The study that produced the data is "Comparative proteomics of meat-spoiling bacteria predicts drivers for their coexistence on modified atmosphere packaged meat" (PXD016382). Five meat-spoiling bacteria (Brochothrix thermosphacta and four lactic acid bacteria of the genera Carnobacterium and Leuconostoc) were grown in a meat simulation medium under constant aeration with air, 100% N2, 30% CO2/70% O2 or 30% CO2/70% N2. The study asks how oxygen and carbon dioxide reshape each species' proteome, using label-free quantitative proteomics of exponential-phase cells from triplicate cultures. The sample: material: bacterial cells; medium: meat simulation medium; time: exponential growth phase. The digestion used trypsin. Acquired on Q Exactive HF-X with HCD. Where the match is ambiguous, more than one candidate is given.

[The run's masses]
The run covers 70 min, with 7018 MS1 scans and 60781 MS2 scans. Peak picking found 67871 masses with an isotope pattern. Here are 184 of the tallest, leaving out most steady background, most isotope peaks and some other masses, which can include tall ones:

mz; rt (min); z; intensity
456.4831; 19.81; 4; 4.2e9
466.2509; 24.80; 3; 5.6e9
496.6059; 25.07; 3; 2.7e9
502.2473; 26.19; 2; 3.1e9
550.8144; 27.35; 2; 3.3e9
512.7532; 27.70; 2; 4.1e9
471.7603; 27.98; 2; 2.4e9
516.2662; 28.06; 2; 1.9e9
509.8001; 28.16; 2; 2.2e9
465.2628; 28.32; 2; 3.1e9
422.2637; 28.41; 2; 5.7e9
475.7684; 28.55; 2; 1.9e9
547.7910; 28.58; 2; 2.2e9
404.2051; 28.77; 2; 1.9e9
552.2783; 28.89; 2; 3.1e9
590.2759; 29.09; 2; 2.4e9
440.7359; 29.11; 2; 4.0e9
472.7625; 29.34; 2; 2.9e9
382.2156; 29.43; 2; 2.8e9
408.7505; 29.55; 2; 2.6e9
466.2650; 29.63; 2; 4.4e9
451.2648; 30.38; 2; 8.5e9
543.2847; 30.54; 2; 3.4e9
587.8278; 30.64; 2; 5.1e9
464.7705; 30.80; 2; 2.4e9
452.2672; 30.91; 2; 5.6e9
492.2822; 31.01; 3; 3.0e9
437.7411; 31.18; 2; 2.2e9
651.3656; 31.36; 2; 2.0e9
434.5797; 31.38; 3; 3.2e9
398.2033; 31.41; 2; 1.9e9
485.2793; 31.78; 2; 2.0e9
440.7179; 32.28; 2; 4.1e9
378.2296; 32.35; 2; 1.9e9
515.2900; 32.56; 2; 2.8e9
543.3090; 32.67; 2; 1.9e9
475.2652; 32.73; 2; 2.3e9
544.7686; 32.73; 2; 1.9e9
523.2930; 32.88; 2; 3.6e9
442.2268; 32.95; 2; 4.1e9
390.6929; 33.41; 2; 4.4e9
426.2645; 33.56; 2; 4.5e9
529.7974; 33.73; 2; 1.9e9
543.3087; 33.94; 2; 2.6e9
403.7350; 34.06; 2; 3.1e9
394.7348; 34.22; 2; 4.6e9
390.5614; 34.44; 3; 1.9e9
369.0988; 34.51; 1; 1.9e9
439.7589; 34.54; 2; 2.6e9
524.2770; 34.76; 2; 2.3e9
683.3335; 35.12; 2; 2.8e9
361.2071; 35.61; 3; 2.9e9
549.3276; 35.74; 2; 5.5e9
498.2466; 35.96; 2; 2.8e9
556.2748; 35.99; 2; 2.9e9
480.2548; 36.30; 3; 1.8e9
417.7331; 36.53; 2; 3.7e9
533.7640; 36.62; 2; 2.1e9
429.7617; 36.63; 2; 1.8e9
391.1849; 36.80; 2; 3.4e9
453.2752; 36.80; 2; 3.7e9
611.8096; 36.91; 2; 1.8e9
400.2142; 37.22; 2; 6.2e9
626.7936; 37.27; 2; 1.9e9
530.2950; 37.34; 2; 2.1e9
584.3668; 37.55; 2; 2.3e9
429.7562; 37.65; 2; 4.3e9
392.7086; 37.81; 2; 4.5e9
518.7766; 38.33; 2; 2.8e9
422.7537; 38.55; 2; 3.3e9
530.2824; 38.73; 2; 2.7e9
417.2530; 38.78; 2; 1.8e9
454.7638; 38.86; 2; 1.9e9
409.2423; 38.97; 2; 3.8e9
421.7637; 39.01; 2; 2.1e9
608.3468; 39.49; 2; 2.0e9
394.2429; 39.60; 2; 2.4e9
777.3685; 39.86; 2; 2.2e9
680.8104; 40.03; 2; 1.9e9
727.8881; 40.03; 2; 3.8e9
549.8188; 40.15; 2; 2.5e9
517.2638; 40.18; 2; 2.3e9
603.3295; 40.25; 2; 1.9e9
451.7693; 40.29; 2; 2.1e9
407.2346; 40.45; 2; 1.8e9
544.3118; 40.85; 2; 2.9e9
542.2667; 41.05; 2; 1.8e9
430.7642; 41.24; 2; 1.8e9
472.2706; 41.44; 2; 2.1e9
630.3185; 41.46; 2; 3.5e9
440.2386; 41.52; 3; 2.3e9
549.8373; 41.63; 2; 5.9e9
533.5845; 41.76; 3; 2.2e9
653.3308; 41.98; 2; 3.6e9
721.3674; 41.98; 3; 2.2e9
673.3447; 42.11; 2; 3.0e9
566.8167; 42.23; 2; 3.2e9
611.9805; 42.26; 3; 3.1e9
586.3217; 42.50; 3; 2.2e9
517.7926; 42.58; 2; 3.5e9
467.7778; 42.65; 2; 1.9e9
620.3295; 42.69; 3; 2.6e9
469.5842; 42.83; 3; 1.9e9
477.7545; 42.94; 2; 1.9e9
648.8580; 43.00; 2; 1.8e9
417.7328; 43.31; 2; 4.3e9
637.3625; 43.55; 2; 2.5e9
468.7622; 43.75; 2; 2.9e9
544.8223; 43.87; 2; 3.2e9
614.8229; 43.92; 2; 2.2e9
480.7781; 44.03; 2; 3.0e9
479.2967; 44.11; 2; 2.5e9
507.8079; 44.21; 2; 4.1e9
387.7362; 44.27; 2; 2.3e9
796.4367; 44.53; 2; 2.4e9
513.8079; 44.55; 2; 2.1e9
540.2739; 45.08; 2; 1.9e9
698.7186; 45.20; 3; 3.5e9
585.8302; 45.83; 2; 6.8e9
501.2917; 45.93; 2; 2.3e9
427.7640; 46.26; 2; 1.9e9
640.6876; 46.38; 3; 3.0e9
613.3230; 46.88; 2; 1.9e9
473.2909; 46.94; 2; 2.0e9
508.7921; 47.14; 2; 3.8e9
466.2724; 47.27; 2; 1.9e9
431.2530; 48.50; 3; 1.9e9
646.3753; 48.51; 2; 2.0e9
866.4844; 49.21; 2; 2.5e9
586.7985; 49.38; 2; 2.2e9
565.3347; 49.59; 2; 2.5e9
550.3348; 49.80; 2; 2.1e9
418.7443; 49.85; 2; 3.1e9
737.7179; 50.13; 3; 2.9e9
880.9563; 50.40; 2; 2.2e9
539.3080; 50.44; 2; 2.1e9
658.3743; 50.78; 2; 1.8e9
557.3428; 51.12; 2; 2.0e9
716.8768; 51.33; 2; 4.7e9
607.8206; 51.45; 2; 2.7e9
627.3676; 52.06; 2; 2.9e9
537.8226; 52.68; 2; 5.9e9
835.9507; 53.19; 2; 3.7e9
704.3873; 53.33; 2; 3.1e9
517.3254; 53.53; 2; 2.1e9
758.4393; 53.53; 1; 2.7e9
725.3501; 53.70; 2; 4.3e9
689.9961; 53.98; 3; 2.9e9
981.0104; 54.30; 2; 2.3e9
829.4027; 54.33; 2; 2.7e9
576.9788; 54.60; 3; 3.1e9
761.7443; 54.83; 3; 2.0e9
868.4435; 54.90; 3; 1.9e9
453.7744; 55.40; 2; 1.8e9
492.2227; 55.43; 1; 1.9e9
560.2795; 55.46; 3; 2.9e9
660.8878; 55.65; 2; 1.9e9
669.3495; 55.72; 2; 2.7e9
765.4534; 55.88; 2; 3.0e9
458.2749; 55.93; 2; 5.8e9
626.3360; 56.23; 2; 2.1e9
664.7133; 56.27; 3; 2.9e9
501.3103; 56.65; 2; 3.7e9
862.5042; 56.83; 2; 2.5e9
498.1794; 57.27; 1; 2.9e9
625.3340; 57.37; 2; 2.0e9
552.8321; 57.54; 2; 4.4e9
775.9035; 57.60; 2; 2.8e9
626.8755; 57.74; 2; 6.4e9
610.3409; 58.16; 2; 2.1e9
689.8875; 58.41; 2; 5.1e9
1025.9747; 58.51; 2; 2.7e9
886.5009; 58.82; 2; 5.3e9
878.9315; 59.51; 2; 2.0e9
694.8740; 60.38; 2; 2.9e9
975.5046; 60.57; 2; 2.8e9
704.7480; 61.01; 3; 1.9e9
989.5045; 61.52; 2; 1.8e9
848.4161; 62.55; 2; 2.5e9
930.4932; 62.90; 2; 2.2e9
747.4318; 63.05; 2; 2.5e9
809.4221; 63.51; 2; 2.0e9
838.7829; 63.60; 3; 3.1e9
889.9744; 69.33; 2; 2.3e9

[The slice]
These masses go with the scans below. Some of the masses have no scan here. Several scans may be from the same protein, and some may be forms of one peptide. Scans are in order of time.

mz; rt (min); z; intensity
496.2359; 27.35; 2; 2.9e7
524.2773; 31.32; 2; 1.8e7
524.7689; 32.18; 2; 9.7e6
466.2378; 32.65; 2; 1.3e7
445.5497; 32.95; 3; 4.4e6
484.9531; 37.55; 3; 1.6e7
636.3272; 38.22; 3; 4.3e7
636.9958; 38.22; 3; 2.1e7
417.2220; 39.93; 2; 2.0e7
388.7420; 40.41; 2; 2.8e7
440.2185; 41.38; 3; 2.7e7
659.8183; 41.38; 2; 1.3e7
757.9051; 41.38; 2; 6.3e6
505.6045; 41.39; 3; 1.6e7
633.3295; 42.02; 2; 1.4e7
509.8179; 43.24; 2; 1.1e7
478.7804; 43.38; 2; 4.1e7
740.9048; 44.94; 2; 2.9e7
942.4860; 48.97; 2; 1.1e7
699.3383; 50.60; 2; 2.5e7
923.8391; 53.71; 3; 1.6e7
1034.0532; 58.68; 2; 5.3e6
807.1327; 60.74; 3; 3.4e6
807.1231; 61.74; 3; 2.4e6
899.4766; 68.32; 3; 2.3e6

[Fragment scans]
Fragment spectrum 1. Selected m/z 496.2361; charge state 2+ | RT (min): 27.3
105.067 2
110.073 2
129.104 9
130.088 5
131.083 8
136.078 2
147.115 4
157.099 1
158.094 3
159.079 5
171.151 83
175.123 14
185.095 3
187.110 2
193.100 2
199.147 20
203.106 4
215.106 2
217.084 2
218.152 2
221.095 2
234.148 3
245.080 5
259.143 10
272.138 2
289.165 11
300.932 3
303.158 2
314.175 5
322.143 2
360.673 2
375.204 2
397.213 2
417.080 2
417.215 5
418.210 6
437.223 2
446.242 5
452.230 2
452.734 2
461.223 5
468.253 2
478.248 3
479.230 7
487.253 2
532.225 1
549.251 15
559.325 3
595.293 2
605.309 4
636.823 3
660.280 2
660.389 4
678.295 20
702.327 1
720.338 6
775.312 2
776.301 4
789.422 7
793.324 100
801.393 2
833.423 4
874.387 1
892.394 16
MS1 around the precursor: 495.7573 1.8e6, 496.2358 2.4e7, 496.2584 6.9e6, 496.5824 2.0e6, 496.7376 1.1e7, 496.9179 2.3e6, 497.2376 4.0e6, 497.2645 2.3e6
Assignment: VVDEMENR
Estimated probability: 99%
Source protein: Cell division protein FtsK (KII88_07375, A0AB35G0E8)
Fragment assignments: y1-17 = 158.094; a2 = 171.151; y1 = 175.123; int. VD-28 = 187.110; b2 = 199.147; int. VD = 215.106; int. DE-28 = 217.084; int. DE = 245.080; y2-17 = 272.138; y2 = 289.165; b3 = 314.175; y3 = 418.210; y4-17 = 532.225; y4 = 549.251; y5-18 = 660.280; y5 = 678.295; y6-18 = 775.312; y6-17 = 776.301; y6 = 793.324; y7-18 = 874.387; y7 = 892.394
Probable second peptide in the scan: TTETIAAER (2+, m/z 496.26): b2 = 203.106; y3 = 375.204; y4 = 446.242; y5 = 559.325; y7 = 789.422

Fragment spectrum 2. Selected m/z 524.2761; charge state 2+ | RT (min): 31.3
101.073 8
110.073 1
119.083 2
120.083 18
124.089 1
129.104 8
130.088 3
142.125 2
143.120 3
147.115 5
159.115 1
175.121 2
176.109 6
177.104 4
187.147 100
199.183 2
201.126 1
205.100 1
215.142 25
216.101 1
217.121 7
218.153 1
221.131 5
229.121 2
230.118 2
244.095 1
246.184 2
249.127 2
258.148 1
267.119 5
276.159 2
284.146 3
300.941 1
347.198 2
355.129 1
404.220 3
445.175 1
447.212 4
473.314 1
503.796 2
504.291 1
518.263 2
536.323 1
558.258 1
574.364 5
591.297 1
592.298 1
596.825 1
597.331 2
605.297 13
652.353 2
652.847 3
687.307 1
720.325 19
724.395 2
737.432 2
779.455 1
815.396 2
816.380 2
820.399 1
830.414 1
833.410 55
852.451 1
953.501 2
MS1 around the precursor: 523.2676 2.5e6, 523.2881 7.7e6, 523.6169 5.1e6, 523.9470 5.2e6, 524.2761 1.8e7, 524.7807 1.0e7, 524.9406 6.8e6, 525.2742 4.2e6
Assignment: TILDSNGAEK
Estimated probability: 99%
Source protein: Cell division protein FtsK (KII88_07375, A0AB35G0E8)
Fragment assignments: y1-18 = 129.104; y1-17 = 130.088; y1 = 147.115; a2 = 187.147; int. LD-28 = 201.126; b2 = 215.142; int. LD = 229.121; y2-18 = 258.148; y2 = 276.159; y3 = 347.198; y4 = 404.220; y5 = 518.263; y6 = 605.297; y7 = 720.325; y8-18 = 815.396; y8-17 = 816.380; y8 = 833.410

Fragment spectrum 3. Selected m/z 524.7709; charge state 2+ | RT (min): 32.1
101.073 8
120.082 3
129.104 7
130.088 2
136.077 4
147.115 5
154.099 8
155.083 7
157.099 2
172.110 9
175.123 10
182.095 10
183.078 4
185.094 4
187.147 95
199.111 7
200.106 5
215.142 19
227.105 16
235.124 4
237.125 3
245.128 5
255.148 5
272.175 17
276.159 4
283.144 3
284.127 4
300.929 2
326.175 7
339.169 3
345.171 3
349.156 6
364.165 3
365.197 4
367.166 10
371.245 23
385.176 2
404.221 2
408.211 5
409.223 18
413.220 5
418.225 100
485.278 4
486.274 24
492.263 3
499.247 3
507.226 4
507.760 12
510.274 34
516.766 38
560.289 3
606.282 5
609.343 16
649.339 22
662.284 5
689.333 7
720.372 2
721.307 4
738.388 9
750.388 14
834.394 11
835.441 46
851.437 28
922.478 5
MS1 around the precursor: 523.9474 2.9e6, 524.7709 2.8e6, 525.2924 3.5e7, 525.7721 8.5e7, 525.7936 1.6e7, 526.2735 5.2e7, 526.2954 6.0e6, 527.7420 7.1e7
Against scan 2, this peptide measures about 0.99 Da heavier. Recurring here: that scan's b2, y1, y2 and y4. Moved by the same mass: scan 2's y6 to 606.282, y7 to 721.307, y8 to 834.394.
Assignment: TILDSN[Deamidated]GAEK
Estimated probability: 80%
Competing matches: anything else 20%
Source protein: Cell division protein FtsK (KII88_07375, A0AB35G0E8), if the peptide is right
Fragment assignments: y1-18 = 129.104; y1-17 = 130.088; y1 = 147.115; a2 = 187.147; b2 = 215.142; y2 = 276.159; y4 = 404.221; y6 = 606.282; y7 = 721.307; y8 = 834.394

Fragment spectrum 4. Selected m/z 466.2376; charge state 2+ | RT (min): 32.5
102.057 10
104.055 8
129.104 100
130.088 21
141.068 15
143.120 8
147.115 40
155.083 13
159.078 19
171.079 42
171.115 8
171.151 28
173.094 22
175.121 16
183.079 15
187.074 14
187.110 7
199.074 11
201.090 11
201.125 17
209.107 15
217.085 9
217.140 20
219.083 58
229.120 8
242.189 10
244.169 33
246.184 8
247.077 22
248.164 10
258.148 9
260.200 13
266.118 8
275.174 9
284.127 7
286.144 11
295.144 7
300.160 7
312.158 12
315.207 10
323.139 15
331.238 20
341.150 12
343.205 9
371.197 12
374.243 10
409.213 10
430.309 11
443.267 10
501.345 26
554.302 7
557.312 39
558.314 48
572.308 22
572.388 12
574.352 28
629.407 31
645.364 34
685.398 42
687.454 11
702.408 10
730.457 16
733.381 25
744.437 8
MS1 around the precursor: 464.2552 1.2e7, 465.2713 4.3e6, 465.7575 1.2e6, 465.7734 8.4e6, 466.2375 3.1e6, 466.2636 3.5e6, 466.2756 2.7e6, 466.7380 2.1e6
Assignment: DMIEQAPK
Estimated probability: 99%
Source protein: Cell division protein FtsK (KII88_07375, A0AB35G0E8)
Fragment assignments: immonium E = 102.057; immonium M = 104.055; y1-18 = 129.104; y1-17 = 130.088; y1 = 147.115; a2 = 219.083; y2 = 244.169; b2 = 247.077; y3 = 315.207; y6^2+ = 343.205; int. IEQ = 371.197; y4 = 443.267; y5-18 = 554.302; y5 = 572.308; y6 = 685.398

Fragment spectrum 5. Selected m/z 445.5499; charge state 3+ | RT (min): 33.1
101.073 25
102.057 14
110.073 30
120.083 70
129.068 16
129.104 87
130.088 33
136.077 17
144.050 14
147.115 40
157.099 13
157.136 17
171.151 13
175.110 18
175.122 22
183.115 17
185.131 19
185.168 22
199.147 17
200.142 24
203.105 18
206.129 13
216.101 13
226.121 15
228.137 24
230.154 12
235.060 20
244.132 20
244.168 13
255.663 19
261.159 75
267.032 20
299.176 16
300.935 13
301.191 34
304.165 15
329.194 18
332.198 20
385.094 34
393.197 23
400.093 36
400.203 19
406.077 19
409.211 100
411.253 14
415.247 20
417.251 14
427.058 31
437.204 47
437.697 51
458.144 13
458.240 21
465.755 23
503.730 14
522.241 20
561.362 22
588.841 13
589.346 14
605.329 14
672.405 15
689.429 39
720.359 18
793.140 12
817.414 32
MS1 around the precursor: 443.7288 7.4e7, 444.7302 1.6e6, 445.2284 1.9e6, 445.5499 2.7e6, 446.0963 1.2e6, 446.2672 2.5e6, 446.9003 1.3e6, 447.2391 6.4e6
Assignment: TNIHEAFEAM[Oxidation]R
Estimated probability: 90%
Source protein: PTS cellobiose transporter subunit IIA (KII88_03080, A0AB35FXZ0)
Fragment assignments: immonium E = 102.057; immonium H = 110.073; immonium F = 120.083; y1 = 175.122; b2 = 216.101; a3 = 301.191; y3 = 393.197; y4-64 = 458.240; y8^2+ = 503.730; y4 = 522.241

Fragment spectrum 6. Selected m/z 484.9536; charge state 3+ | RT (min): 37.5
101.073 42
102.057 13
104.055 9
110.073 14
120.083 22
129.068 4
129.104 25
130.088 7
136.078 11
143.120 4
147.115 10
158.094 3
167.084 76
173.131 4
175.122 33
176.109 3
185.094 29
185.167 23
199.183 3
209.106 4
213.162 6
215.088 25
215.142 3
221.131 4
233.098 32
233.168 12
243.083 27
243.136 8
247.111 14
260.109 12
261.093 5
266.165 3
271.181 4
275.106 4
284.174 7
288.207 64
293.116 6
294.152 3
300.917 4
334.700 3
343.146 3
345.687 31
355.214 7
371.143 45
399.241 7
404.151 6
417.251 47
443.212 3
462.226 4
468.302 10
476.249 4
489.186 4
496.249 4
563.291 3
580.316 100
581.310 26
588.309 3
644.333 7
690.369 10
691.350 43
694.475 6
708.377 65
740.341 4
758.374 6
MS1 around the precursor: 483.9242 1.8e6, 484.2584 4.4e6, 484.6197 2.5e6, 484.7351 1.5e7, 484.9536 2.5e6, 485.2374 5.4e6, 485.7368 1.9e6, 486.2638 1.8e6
Assignment: LKDSNAELLLAHK isolated at M+1
Estimated probability: 75%
Competing matches: anything else 25%
Source protein: PTS cellobiose transporter subunit IIA (KII88_03080, A0AB35FXZ0), if the peptide is right
Fragment assignments: immonium E = 102.057; immonium H = 110.073; y1-18 = 129.104; y1-17 = 130.088; y1 = 147.115; y2-18 = 266.165; y2 = 284.174; y3 = 355.214; y4 = 468.302; y6 = 694.475; b7 = 758.374

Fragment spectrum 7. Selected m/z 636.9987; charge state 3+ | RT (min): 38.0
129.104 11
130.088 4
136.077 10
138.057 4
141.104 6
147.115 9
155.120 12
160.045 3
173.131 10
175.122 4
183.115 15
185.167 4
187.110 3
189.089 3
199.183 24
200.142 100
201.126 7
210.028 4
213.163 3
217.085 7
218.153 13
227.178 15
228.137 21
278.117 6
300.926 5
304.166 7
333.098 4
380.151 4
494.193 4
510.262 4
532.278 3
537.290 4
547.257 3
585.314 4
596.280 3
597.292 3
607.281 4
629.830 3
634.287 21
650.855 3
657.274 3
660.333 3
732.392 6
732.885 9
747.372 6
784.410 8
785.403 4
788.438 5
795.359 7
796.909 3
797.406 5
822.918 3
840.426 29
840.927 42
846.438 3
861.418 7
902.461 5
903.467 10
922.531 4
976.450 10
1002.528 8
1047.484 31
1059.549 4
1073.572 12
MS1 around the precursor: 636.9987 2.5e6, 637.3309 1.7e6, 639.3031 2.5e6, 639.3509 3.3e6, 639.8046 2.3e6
Assignment: NISEYNLAVDKQNAEAK isolated at M+2
Estimated probability: 99%
Source protein: Cell division protein FtsK (KII88_07375, A0AB35G0E8)
Fragment assignments: y1-18 = 129.104; y1-17 = 130.088; immonium Y = 136.077; y1 = 147.115; int. SE-28 = 189.089; a2 = 200.142; y2-17 = 201.126; int. SE = 217.085; y2 = 218.153; b2 = 228.137; int. YN = 278.117; int. SEY = 380.151; int. SEYN = 494.193; y5 = 532.278; y10^2+ = 537.290; y11-17^2+ = 585.314; b5 = 607.281; y12^2+ = 650.855; y6 = 660.333; y13^2+ = 732.392; y7 = 788.438; y14^2+ = 796.909; y14^2+ iso1 = 797.406; y15^2+ = 840.426; y15^2+ iso1 = 840.927; y8 = 903.467; y9 = 1002.528; y10 = 1073.572

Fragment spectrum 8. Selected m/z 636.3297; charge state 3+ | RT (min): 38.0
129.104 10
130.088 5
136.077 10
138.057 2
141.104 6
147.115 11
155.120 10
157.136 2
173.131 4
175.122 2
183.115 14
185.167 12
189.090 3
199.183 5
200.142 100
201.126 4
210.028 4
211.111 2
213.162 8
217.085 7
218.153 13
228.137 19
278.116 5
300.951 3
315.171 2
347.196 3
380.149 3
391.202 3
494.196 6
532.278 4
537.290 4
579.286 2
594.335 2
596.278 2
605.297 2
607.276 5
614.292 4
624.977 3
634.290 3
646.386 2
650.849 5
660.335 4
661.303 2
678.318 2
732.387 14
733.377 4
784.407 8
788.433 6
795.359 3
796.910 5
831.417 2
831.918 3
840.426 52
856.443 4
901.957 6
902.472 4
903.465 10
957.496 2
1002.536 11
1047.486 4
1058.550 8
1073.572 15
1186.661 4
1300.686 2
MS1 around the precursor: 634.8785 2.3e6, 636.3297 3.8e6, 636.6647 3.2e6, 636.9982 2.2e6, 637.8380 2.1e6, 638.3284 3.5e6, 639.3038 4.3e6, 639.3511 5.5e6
Assignment: NISEYNLAVDKQNAEAK
Estimated probability: 99%
Source protein: Cell division protein FtsK (KII88_07375, A0AB35G0E8)
Fragment assignments: y1-18 = 129.104; y1-17 = 130.088; immonium Y = 136.077; y1 = 147.115; int. SE-28 = 189.090; a2 = 200.142; y2-17 = 201.126; b2-17 = 211.111; int. SE = 217.085; y2 = 218.153; b2 = 228.137; int. YN = 278.116; b3 = 315.171; y3 = 347.196; int. SEY = 380.149; int. YNL = 391.202; int. SEYN = 494.196; y5 = 532.278; y10^2+ = 537.290; a5 = 579.286; b5 = 607.276; y12^2+ = 650.849; y6 = 660.335; y13^2+ = 732.387; y7 = 788.433; y14^2+ = 796.910; y15-18^2+ = 831.417; y15-17^2+ = 831.918; y15^2+ = 840.426; y8 = 903.465; y9 = 1002.536; y10 = 1073.572; y11 = 1186.661

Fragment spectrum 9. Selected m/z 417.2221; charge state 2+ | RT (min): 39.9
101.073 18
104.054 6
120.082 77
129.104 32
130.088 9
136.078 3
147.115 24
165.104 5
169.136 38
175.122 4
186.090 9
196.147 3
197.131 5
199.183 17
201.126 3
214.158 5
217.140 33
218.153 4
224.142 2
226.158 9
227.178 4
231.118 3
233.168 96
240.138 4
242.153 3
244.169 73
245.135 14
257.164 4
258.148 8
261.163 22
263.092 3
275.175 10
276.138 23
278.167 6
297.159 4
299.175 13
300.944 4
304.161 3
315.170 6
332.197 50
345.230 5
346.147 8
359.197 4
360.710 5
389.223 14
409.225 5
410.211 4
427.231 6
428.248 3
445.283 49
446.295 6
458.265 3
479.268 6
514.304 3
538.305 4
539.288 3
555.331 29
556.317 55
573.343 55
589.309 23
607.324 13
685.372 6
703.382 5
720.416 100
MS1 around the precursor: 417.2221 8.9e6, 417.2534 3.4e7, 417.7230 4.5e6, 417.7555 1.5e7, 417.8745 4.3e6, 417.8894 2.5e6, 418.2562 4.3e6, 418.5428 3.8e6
Assignment: LMMVDPK
Estimated probability: 99%
Source protein: Cell division protein FtsK (KII88_07375, A0AB35G0E8)
Fragment assignments: immonium M = 104.054; y1-18 = 129.104; y1-17 = 130.088; y1 = 147.115; a2 = 217.140; y2-18 = 226.158; y2 = 244.169; b2 = 245.135; y3 = 359.197; y4 = 458.265; y5 = 589.309
Probable second peptide in the scan: IFQIGQK (2+, m/z 417.25): b2 = 261.163; y2 = 275.175; y3 = 332.197; b3 = 389.223; y4 = 445.283; y5 = 573.343; y6 = 720.416

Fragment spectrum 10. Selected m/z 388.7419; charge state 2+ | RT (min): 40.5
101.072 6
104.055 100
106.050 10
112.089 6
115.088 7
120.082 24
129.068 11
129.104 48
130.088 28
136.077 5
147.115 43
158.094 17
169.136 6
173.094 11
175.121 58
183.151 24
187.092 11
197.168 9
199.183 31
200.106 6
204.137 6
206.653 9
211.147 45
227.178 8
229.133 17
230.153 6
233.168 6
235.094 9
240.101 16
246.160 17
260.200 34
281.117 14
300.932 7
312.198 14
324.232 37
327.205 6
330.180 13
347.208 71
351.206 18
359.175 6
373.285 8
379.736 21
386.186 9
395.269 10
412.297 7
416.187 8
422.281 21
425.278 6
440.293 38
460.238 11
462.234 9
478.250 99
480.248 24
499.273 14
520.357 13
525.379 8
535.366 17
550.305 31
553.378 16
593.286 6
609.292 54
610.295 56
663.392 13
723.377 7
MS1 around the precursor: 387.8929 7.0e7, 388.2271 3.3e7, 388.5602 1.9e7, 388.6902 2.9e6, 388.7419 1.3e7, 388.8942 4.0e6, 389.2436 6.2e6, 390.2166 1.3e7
Assignment: LLAQFGK
Estimated probability: 95%
Source protein: Cell division protein FtsK (KII88_07375, A0AB35G0E8)
Fragment assignments: immonium Q = 101.072; immonium F = 120.082; y1-18 = 129.104; y1-17 = 130.088; y1 = 147.115; a2 = 199.183; y2 = 204.137; b2 = 227.178; y3 = 351.206; precursor-18^2+ = 379.736; y5 = 550.305; y6 = 663.392
Probable second peptide in the scan: KTPIIMMTAR (3+, m/z 387.89): y1 = 175.121; b2 = 230.153; y2 = 246.160; b3 = 327.205; y3 = 347.208; b4 = 440.293; y4 = 478.250; b5 = 553.378; y5 = 609.292

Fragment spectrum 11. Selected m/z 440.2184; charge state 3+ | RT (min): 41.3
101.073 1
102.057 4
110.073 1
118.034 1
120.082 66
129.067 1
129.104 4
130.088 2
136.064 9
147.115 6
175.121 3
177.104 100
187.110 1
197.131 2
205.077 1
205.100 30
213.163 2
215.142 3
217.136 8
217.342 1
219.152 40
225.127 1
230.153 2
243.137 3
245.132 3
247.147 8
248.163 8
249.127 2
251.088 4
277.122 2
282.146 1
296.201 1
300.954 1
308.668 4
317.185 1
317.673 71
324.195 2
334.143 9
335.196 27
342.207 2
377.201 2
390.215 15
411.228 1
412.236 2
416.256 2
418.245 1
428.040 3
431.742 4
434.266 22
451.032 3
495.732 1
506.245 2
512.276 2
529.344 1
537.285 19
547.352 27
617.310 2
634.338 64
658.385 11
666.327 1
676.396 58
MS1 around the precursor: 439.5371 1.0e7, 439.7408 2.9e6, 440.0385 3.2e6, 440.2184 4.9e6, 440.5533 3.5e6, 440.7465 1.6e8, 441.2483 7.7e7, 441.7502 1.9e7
Against scan 5, the neutral mass is about 15.99 Da lighter. Recurring here: scan 5's y1. Shifted by that mass, divided by the ion's charge: scan 5's y3 to 377.201, y4 to 506.245, y8^2+ to 495.732.
Assignment: TNIHEAFEAMR
Estimated probability: 90%
Source protein: PTS cellobiose transporter subunit IIA (KII88_03080, A0AB35FXZ0)
Fragment assignments: immonium E = 102.057; immonium H = 110.073; immonium F = 120.082; y1 = 175.121; y3 = 377.201; y8^2+ = 495.732; y4 = 506.245; b6 = 666.327

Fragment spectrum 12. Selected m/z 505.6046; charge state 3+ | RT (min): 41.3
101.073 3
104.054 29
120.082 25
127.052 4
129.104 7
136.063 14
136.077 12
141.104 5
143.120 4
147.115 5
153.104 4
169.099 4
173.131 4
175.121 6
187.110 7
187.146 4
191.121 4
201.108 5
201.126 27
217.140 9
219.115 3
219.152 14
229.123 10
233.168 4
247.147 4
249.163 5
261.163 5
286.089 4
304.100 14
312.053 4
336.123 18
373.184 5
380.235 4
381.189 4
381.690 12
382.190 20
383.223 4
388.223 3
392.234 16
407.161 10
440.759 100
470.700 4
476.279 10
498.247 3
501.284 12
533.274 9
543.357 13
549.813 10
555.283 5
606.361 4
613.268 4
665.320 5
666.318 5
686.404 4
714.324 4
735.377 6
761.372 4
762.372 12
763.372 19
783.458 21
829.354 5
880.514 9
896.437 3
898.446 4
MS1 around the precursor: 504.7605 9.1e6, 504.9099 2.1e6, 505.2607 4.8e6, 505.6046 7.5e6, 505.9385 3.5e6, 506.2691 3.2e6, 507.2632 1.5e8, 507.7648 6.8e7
Assignment: GDMIFAPPGKPTQR
Estimated probability: 99%
Source protein: Cell division protein FtsK (KII88_07375, A0AB35G0E8)
Fragment assignments: immonium Q = 101.073; immonium M = 104.054; immonium F = 120.082; int. AP-28 = 141.104; int. AP = 169.099; y1 = 175.121; int. FA-28 = 191.121; int. FA = 219.115; int. IF-28 = 233.168; int. IF = 261.163; b3-18 = 286.089; b3 = 304.100; int. PPGK = 380.235; y7-18^2+ = 383.223; y7^2+ = 392.234; y8^2+ = 440.759; y9^2+ = 476.279; y4 = 501.284; y10^2+ = 549.813; y11^2+ = 606.361; y6 = 686.404; y7 = 783.458; y8 = 880.514

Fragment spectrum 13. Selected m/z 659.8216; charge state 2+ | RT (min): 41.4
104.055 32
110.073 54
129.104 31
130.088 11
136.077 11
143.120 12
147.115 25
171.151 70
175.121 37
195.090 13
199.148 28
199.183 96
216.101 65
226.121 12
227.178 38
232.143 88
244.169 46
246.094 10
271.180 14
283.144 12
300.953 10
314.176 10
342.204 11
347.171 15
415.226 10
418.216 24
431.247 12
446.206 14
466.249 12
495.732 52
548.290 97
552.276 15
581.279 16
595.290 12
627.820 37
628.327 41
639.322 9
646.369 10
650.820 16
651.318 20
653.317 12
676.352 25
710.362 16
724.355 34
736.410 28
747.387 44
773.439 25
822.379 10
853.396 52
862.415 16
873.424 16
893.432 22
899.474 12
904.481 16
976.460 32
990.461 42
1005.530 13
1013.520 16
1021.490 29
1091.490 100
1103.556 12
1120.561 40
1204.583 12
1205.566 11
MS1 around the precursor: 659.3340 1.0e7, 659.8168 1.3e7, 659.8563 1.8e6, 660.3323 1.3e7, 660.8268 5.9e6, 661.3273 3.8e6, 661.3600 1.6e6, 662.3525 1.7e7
Compared with scan 5, the neutral mass is about 16.00 Da lighter. The peaks in common include that scan's b2 and y1. Moved by the same mass, divided by the ion's charge: that scan's y8^2+ to 495.732.
Assignment: TNIHEAFEAMR
Estimated probability: 99%
Source protein: PTS cellobiose transporter subunit IIA (KII88_03080, A0AB35FXZ0)
Fragment assignments: immonium M = 104.055; immonium H = 110.073; y1 = 175.121; b2 = 216.101; b4 = 466.249; y8^2+ = 495.732; y9^2+ = 552.276; b5 = 595.290; precursor-18^2+ = 650.820; precursor-18^2+ iso1 = 651.318; y5 = 653.317; y6 = 724.355; y7 = 853.396; y8 = 990.461
Probable second peptide in the scan: VVDTMITQHFK (2+, m/z 659.85): y1 = 147.115; b2 = 199.148; b3 = 314.176; b4 = 415.226; y3 = 431.247; y6 = 773.439; y7 = 904.481; y8 = 1005.530; y9 = 1120.561

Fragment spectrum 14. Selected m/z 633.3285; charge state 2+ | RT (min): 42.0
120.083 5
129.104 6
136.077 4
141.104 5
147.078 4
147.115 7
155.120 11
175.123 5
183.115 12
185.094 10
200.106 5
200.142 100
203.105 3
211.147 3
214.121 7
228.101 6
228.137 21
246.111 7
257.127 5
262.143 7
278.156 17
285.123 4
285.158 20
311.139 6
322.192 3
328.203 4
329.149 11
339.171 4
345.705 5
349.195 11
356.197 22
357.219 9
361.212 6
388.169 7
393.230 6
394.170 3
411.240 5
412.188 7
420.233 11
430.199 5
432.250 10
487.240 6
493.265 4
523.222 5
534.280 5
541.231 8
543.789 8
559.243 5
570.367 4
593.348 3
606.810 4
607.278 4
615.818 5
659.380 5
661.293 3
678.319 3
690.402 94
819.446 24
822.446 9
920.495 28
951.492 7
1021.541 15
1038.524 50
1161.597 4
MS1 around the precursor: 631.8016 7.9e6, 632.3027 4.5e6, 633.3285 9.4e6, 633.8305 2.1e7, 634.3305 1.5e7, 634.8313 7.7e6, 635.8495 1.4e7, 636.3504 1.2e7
Relative to scan 8, this peptide measures about 641.32 Da lighter. Recurring here: that scan's b2, b5 and y1. Shifted by that mass: scan 8's y8 to 262.143 (y2 here), y9 to 361.212 (y3 here), y10 to 432.250 (y4 here).
Assignment: NISEYNLAVDK
Estimated probability: 99%
Source protein: Cell division protein FtsK (KII88_07375, A0AB35G0E8)
Fragment assignments: y1-18 = 129.104; immonium Y = 136.077; y1 = 147.115; a2 = 200.142; b2 = 228.137; y2 = 262.143; y3 = 361.212; y4 = 432.250; b5 = 607.278; y6 = 659.380; y7 = 822.446; y8 = 951.492; y9 = 1038.524
Probable second peptide in the scan: SGTTTEPSIAFR (2+, m/z 633.83): y1 = 175.123; b3 = 246.111; y2 = 322.192; y3 = 393.230; y5 = 593.348; y6 = 690.402; y7 = 819.446; y8 = 920.495; y9 = 1021.541

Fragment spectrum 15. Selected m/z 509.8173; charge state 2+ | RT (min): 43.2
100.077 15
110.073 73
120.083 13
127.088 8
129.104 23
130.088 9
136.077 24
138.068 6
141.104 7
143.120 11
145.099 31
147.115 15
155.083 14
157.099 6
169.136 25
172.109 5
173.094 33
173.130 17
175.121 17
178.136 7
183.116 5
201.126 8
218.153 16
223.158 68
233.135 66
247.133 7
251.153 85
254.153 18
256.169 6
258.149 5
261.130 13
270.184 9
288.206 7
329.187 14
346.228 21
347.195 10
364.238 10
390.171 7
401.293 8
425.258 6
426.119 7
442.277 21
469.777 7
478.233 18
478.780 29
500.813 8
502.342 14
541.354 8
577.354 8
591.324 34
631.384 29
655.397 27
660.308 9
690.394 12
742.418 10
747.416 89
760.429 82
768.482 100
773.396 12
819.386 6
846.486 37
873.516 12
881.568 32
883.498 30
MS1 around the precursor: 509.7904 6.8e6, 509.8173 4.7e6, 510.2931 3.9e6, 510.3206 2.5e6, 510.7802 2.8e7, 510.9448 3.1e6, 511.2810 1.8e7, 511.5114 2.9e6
Assignment: HLLNVPLGR
Estimated probability: 99%
Source protein: Cell division protein FtsK (KII88_07375, A0AB35G0E8)
Fragment assignments: immonium H = 110.073; y1 = 175.121; a2 = 223.158; b2 = 251.153; b3-18 = 346.228; b3 = 364.238; y4-17 = 425.258; precursor-18^2+ = 500.813; y5 = 541.354; b5 = 577.354; y6 = 655.397; y7 = 768.482; y8 = 881.568
Probable second peptide in the scan: ATVGVLMEAK (2+, m/z 509.79): y1 = 147.115; b2 = 173.094; y2 = 218.153; b4 = 329.187; y3 = 347.195; y5 = 591.324; y6 = 690.394; y7 = 747.416; y8 = 846.486

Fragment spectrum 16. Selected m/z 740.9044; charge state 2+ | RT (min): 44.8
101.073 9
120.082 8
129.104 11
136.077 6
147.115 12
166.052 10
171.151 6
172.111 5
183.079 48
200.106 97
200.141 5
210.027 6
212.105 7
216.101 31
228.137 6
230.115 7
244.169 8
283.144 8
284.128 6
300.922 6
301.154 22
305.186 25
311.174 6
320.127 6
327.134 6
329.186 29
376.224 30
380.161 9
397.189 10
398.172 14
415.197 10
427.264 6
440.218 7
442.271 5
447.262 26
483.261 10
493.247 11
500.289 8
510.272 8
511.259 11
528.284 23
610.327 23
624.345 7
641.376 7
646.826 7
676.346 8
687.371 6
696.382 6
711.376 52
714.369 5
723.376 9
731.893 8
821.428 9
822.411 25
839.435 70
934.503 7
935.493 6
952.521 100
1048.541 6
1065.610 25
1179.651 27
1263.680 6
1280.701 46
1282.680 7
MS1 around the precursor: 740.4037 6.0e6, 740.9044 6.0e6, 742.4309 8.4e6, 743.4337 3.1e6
Assignment: AQTNLLQTYAAGTK isolated at M+1
Estimated probability: 99%
Source protein: PTS cellobiose transporter subunit IIA (KII88_03080, A0AB35FXZ0)
Fragment assignments: immonium Q = 101.073; y1-18 = 129.104; immonium Y = 136.077; y1 = 147.115; a2 = 172.111; b2-17 = 183.079; b2 = 200.106; int. NL-28 = 200.141; int. QT-18 = 212.105; int. TN = 216.101; int. NL = 228.137; int. QT = 230.115; b3-18 = 283.144; b3-17 = 284.128; b3 = 301.154; y3 = 305.186; int. TNL-18 = 311.174; int. TNL = 329.186; y4 = 376.224; b4-18 = 397.189; b4-17 = 398.172; b4 = 415.197; int. TNLL = 442.271; y5 = 447.262; a5 = 500.289; b5-18 = 510.272; b5-17 = 511.259; b5 = 528.284; y6 = 610.327; b6-17 = 624.345; b6 = 641.376; y7 = 711.376; precursor-17^2+ = 731.893; y8-18 = 821.428; y8-17 = 822.411; y8 = 839.435; y9-18 = 934.503; y9-17 = 935.493; y9 = 952.521; y10 = 1065.610; y11 = 1179.651; y12-17 = 1263.680; y12 = 1280.701

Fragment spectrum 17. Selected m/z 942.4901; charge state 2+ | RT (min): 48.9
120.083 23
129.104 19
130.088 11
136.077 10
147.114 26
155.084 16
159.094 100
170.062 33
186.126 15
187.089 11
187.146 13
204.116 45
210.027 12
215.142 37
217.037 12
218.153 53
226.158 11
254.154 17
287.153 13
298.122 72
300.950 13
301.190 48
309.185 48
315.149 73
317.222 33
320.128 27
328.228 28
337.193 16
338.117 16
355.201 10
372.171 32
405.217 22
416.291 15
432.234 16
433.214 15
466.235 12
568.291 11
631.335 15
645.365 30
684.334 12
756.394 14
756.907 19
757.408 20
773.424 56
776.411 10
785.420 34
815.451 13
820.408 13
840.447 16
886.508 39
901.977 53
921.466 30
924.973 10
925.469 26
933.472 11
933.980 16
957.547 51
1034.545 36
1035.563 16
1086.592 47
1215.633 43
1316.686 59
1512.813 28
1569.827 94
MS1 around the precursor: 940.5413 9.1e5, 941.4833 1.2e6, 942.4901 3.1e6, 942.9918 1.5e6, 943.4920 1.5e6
Assignment: WQGPVTEEAIQNDVVAK
Estimated probability: 99%
Source protein: Cell division protein FtsK (KII88_07375, A0AB35G0E8)
Fragment assignments: y1-18 = 129.104; y1-17 = 130.088; y1 = 147.114; int. GP = 155.084; immonium W = 159.094; y2 = 218.153; int. GPV = 254.154; a2 = 287.153; b2-17 = 298.122; b2 = 315.149; y3 = 317.222; int. GPVT = 355.201; b3 = 372.171; y4 = 416.291; b5 = 568.291; y6 = 645.365; y7-17 = 756.394; y14^2+ = 756.907; y14^2+ iso1 = 757.408; y7 = 773.424; y15-18^2+ = 776.411; y15^2+ = 785.420; y16-18^2+ = 840.447; y8 = 886.508; precursor-17^2+ = 933.980; y9 = 957.547; y10 = 1086.592; y11 = 1215.633; y12 = 1316.686; y14 = 1512.813; y15 = 1569.827
Probable second peptide in the scan: TLIVENNGQVLAAQMPGK (2+, m/z 942.02): b2 = 215.142; y3 = 301.190; b3 = 328.228; y4 = 432.234; y6 = 631.335; y8 = 815.451

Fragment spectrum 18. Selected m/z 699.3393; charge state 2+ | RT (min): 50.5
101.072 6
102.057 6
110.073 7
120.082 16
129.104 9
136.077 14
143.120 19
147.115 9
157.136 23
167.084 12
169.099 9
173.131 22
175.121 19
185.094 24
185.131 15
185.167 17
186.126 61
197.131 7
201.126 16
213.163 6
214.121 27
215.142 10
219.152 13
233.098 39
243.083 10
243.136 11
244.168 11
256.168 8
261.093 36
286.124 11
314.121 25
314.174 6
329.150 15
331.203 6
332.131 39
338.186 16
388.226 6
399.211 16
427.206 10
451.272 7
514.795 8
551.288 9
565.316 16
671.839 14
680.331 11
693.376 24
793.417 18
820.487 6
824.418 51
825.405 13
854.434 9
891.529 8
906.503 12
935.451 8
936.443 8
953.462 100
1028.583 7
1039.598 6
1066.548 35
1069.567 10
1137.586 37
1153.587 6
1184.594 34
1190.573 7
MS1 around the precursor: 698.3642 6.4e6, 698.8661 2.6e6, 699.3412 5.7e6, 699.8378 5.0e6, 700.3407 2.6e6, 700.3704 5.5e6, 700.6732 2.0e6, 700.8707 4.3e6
Assignment: EMAIEMQNLYR
Estimated probability: 99%
Source protein: PTS cellobiose transporter subunit IIA (KII88_03080, A0AB35FXZ0)
Fragment assignments: immonium Q = 101.072; a1 = 102.057; immonium Y = 136.077; int. AI-28 = 157.136; y1 = 175.121; int. AI = 185.131; int. IE-28 = 215.142; a2 = 233.098; b2-18 = 243.083; int. IE = 243.136; b2 = 261.093; b3-18 = 314.121; int. AIE = 314.174; b3 = 332.131; y2 = 338.186; b4-18 = 427.206; y3 = 451.272; y4 = 565.316; y5 = 693.376; y6 = 824.418; y7-18 = 935.451; y7-17 = 936.443; y7 = 953.462; y8 = 1066.548; y9 = 1137.586

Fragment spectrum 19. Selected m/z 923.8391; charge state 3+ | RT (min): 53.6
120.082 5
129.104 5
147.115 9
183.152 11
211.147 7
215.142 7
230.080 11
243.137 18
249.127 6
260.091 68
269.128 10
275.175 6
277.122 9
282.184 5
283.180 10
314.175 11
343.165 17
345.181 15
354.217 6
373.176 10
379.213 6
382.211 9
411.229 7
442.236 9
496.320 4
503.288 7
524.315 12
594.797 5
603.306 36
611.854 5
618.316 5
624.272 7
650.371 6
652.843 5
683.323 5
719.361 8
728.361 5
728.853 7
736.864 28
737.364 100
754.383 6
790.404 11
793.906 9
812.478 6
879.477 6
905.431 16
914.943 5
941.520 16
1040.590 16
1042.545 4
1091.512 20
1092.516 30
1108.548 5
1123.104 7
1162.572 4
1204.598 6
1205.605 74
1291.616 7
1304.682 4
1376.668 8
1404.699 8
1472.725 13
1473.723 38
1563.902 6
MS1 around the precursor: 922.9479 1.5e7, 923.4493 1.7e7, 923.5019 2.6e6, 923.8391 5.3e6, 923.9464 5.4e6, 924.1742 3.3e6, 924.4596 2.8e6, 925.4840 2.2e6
Assignment: IEAPIPGKPYVGIEVPNDTQATVGFR isolated at M+1
Estimated probability: 90%
Source protein: Cell division protein FtsK (KII88_07375, A0AB35G0E8)
Fragment assignments: immonium F = 120.082; a2 = 215.142; b2 = 243.137; int. API = 282.184; int. PGK = 283.180; b3 = 314.175; y3 = 379.213; b4 = 411.229; a5 = 496.320; b5 = 524.315; y11-17^2+ = 594.797; y11^2+ = 603.306; b12^2+ = 611.854; y6 = 650.371; y12^2+ = 652.843; y15-17^2+ = 793.906; y8 = 879.477; y10 = 1108.548; y21^2+ = 1123.104; y11 = 1205.605; y12 = 1304.682; b15 = 1563.902

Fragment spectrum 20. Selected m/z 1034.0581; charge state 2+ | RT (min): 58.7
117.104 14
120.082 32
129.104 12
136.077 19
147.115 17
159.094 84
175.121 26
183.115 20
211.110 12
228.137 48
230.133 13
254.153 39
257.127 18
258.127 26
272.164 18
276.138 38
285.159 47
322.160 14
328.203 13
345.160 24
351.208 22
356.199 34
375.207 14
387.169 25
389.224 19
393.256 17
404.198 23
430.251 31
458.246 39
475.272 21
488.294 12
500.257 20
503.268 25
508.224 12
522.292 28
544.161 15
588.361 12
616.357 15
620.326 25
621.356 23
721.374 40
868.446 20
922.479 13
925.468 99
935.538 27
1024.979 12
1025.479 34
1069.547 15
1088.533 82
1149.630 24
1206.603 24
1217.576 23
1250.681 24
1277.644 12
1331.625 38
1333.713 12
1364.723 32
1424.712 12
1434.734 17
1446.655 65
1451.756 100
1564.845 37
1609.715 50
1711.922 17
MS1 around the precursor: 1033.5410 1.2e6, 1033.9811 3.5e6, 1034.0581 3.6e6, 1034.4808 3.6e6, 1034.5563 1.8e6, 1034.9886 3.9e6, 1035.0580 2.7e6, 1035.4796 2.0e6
Assignment: VQGAFISNTDVTNVVEFVK
Estimated probability: 99%
Source protein: Cell division protein FtsK (KII88_07375, A0AB35G0E8)
Fragment assignments: immonium F = 120.082; y1-18 = 129.104; y1 = 147.115; b2-17 = 211.110; b2 = 228.137; int. QGA = 257.127; int. GAF = 276.138; b3 = 285.159; a4 = 328.203; b4 = 356.199; int. GAFI = 389.224; y3 = 393.256; int. QGAF = 404.198; a5 = 475.272; b5 = 503.268; a6 = 588.361; b6 = 616.357; y8 = 935.538; y10 = 1149.630; y11 = 1250.681; y12 = 1364.723; y13-17 = 1434.734; y13 = 1451.756; y14 = 1564.845; y15 = 1711.922
Probable second peptide in the scan: ISAWYDNEYGFTSNMIR (2+, m/z 1033.98): y1 = 175.121; b3 = 272.164; b4 = 458.246; y5 = 620.326; y6 = 721.374; y7 = 868.446; y8 = 925.468; y9 = 1088.533; y10 = 1217.576; y11 = 1331.625; y12 = 1446.655; y13 = 1609.715

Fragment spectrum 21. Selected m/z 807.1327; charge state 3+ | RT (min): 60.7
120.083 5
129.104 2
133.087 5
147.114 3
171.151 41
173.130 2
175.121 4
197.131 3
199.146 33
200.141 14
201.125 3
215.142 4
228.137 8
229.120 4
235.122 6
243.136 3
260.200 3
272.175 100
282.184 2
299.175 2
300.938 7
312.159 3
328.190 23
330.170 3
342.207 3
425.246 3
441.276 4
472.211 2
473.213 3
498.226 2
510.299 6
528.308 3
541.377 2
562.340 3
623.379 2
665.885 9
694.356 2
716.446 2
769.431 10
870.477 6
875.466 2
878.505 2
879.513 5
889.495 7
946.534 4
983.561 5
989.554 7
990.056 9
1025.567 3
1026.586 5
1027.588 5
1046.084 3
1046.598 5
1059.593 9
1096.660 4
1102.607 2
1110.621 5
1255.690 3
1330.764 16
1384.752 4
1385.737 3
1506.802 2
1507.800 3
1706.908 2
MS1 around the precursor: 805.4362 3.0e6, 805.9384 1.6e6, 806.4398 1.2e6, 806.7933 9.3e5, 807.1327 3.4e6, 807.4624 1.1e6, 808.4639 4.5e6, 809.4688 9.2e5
Assignment: VVELSIYNGIPHLLTPVVSDPR isolated at M+1
Estimated probability: 99%
Source protein: Cell division protein FtsK (KII88_07375, A0AB35G0E8)
Fragment assignments: a2 = 171.151; int. LS-28 = 173.130; y1 = 175.121; int. PV = 197.131; b2 = 199.146; int. LS = 201.125; int. LT = 215.142; int. VE = 229.120; int. PH = 235.122; int. EL = 243.136; y2 = 272.175; int. ELS-18 = 312.159; b3 = 328.190; int. ELS = 330.170; int. VEL = 342.207; b4 = 441.276; b5-18 = 510.299; b5 = 528.308; int. PHLLT = 562.340; b6-18 = 623.379; y12^2+ = 665.885; y7 = 769.431; y8 = 870.477; y16^2+ = 889.495; y9 = 983.561; y18^2+ = 989.554; y18^2+ iso1 = 990.056; y20^2+ = 1110.621; y12 = 1330.764

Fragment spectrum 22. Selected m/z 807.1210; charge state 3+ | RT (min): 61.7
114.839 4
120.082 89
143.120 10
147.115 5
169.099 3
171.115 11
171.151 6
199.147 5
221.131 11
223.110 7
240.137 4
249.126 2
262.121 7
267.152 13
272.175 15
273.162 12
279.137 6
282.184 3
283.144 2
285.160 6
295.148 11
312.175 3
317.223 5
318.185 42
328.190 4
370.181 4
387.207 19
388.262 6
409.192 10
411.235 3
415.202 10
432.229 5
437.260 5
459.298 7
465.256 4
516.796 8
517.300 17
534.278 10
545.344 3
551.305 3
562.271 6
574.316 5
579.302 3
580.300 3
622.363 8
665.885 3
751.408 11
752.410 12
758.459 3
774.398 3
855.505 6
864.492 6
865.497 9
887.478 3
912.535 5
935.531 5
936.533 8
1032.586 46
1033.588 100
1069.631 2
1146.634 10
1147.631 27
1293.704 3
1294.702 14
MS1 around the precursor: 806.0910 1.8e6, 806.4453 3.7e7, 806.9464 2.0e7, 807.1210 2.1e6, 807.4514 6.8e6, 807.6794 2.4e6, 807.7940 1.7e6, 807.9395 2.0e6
Assignment: unidentified

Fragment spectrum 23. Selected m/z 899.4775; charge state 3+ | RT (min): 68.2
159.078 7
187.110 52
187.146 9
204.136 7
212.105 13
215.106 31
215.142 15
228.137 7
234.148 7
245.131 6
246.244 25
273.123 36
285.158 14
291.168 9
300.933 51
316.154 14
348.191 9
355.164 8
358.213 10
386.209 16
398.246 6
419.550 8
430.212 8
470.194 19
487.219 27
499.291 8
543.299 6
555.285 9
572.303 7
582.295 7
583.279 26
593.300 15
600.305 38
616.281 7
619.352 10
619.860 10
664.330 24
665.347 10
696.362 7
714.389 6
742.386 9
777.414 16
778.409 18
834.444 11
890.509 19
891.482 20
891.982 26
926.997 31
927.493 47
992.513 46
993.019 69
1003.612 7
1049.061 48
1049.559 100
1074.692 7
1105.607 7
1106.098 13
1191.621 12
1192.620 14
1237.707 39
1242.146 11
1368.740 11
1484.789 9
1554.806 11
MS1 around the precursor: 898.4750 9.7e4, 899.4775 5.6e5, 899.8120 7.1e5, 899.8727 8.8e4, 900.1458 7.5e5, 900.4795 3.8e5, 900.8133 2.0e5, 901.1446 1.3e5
Assignment: DVTGNIIMANLADMPHLLIAGSTGSGK
Estimated probability: 99%
Source protein: Cell division protein FtsK (KII88_07375, A0AB35G0E8)
Fragment assignments: int. TG = 159.078; a2 = 187.110; y2 = 204.136; b2 = 215.106; int. NI = 228.137; int. TGN = 273.123; int. GNI = 285.158; y3 = 291.168; b3 = 316.154; y4 = 348.191; b4-18 = 355.164; int. TGNI = 386.209; int. GNII = 398.246; b5-17 = 470.194; b5 = 487.219; b6-18 = 582.295; b6-17 = 583.279; y7 = 593.300; b6 = 600.305; y13^2+ = 619.352; y8 = 664.330; b7-17 = 696.362; y15^2+ = 742.386; y9 = 777.414; y17^2+ = 834.444; y10 = 890.509; y18^2+ = 891.482; y18^2+ iso1 = 891.982; y19^2+ = 926.997; y19^2+ iso1 = 927.493; y20^2+ = 992.513; y20^2+ iso1 = 993.019; y21^2+ = 1049.061; y21^2+ iso1 = 1049.559; y22^2+ = 1105.607; y13 = 1237.707; y14 = 1368.740; y16 = 1554.806

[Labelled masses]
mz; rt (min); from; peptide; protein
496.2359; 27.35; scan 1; VVDEMENR; Cell division protein FtsK (A0AB35G0E8)
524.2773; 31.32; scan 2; TILDSNGAEK; Cell division protein FtsK (A0AB35G0E8)
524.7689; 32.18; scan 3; TILDSN[Deamidated]GAEK (uncertain); Cell division protein FtsK (A0AB35G0E8), if the peptide is right
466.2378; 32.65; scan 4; DMIEQAPK; Cell division protein FtsK (A0AB35G0E8)
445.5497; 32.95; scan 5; TNIHEAFEAM[Oxidation]R; PTS cellobiose transporter subunit IIA (A0AB35FXZ0)
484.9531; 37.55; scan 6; LKDSNAELLLAHK isolated at M+1 (uncertain); PTS cellobiose transporter subunit IIA (A0AB35FXZ0), if the peptide is right
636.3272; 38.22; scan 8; NISEYNLAVDKQNAEAK; Cell division protein FtsK (A0AB35G0E8)
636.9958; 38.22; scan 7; NISEYNLAVDKQNAEAK isolated at M+2; Cell division protein FtsK (A0AB35G0E8)
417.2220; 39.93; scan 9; LMMVDPK; Cell division protein FtsK (A0AB35G0E8)
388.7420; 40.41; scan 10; LLAQFGK; Cell division protein FtsK (A0AB35G0E8)
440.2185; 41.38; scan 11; TNIHEAFEAMR; PTS cellobiose transporter subunit IIA (A0AB35FXZ0)
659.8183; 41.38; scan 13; TNIHEAFEAMR; PTS cellobiose transporter subunit IIA (A0AB35FXZ0)
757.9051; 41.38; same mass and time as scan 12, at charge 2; GDMIFAPPGKPTQR; Cell division protein FtsK (A0AB35G0E8)
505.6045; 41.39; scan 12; GDMIFAPPGKPTQR; Cell division protein FtsK (A0AB35G0E8)
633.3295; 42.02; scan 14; NISEYNLAVDK; Cell division protein FtsK (A0AB35G0E8)
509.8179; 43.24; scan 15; HLLNVPLGR; Cell division protein FtsK (A0AB35G0E8)
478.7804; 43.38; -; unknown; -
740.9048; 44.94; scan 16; AQTNLLQTYAAGTK isolated at M+1; PTS cellobiose transporter subunit IIA (A0AB35FXZ0)
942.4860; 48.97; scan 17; WQGPVTEEAIQNDVVAK; Cell division protein FtsK (A0AB35G0E8)
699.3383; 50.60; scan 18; EMAIEMQNLYR; PTS cellobiose transporter subunit IIA (A0AB35FXZ0)
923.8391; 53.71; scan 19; IEAPIPGKPYVGIEVPNDTQATVGFR isolated at M+1; Cell division protein FtsK (A0AB35G0E8)
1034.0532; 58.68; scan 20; VQGAFISNTDVTNVVEFVK; Cell division protein FtsK (A0AB35G0E8)
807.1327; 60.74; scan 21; VVELSIYNGIPHLLTPVVSDPR isolated at M+1; Cell division protein FtsK (A0AB35G0E8)
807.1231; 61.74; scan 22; unknown; -
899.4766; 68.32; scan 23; DVTGNIIMANLADMPHLLIAGSTGSGK; Cell division protein FtsK (A0AB35G0E8)

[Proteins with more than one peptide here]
- Scans 1, 2, 4, 7, 8, 9, 10, 12, 14, 15, 17, 19, 20, 21 and 23: 14 peptides of Cell division protein FtsK (KII88_07375, A0AB35G0E8). These scans cover residues 267-283, 396-429, 433-468, 490-518, 527-534, 537-543, 545-561, 646-655 and 660-692 of its 793 residues. Scan 3 may belong here too.
- Scans 5, 11, 13, 16 and 18: 3 peptides of PTS cellobiose transporter subunit IIA (KII88_03080, A0AB35FXZ0). These scans cover residues 22-32, 56-69 and 91-101 of its 121 residues. Scan 6 may belong here too.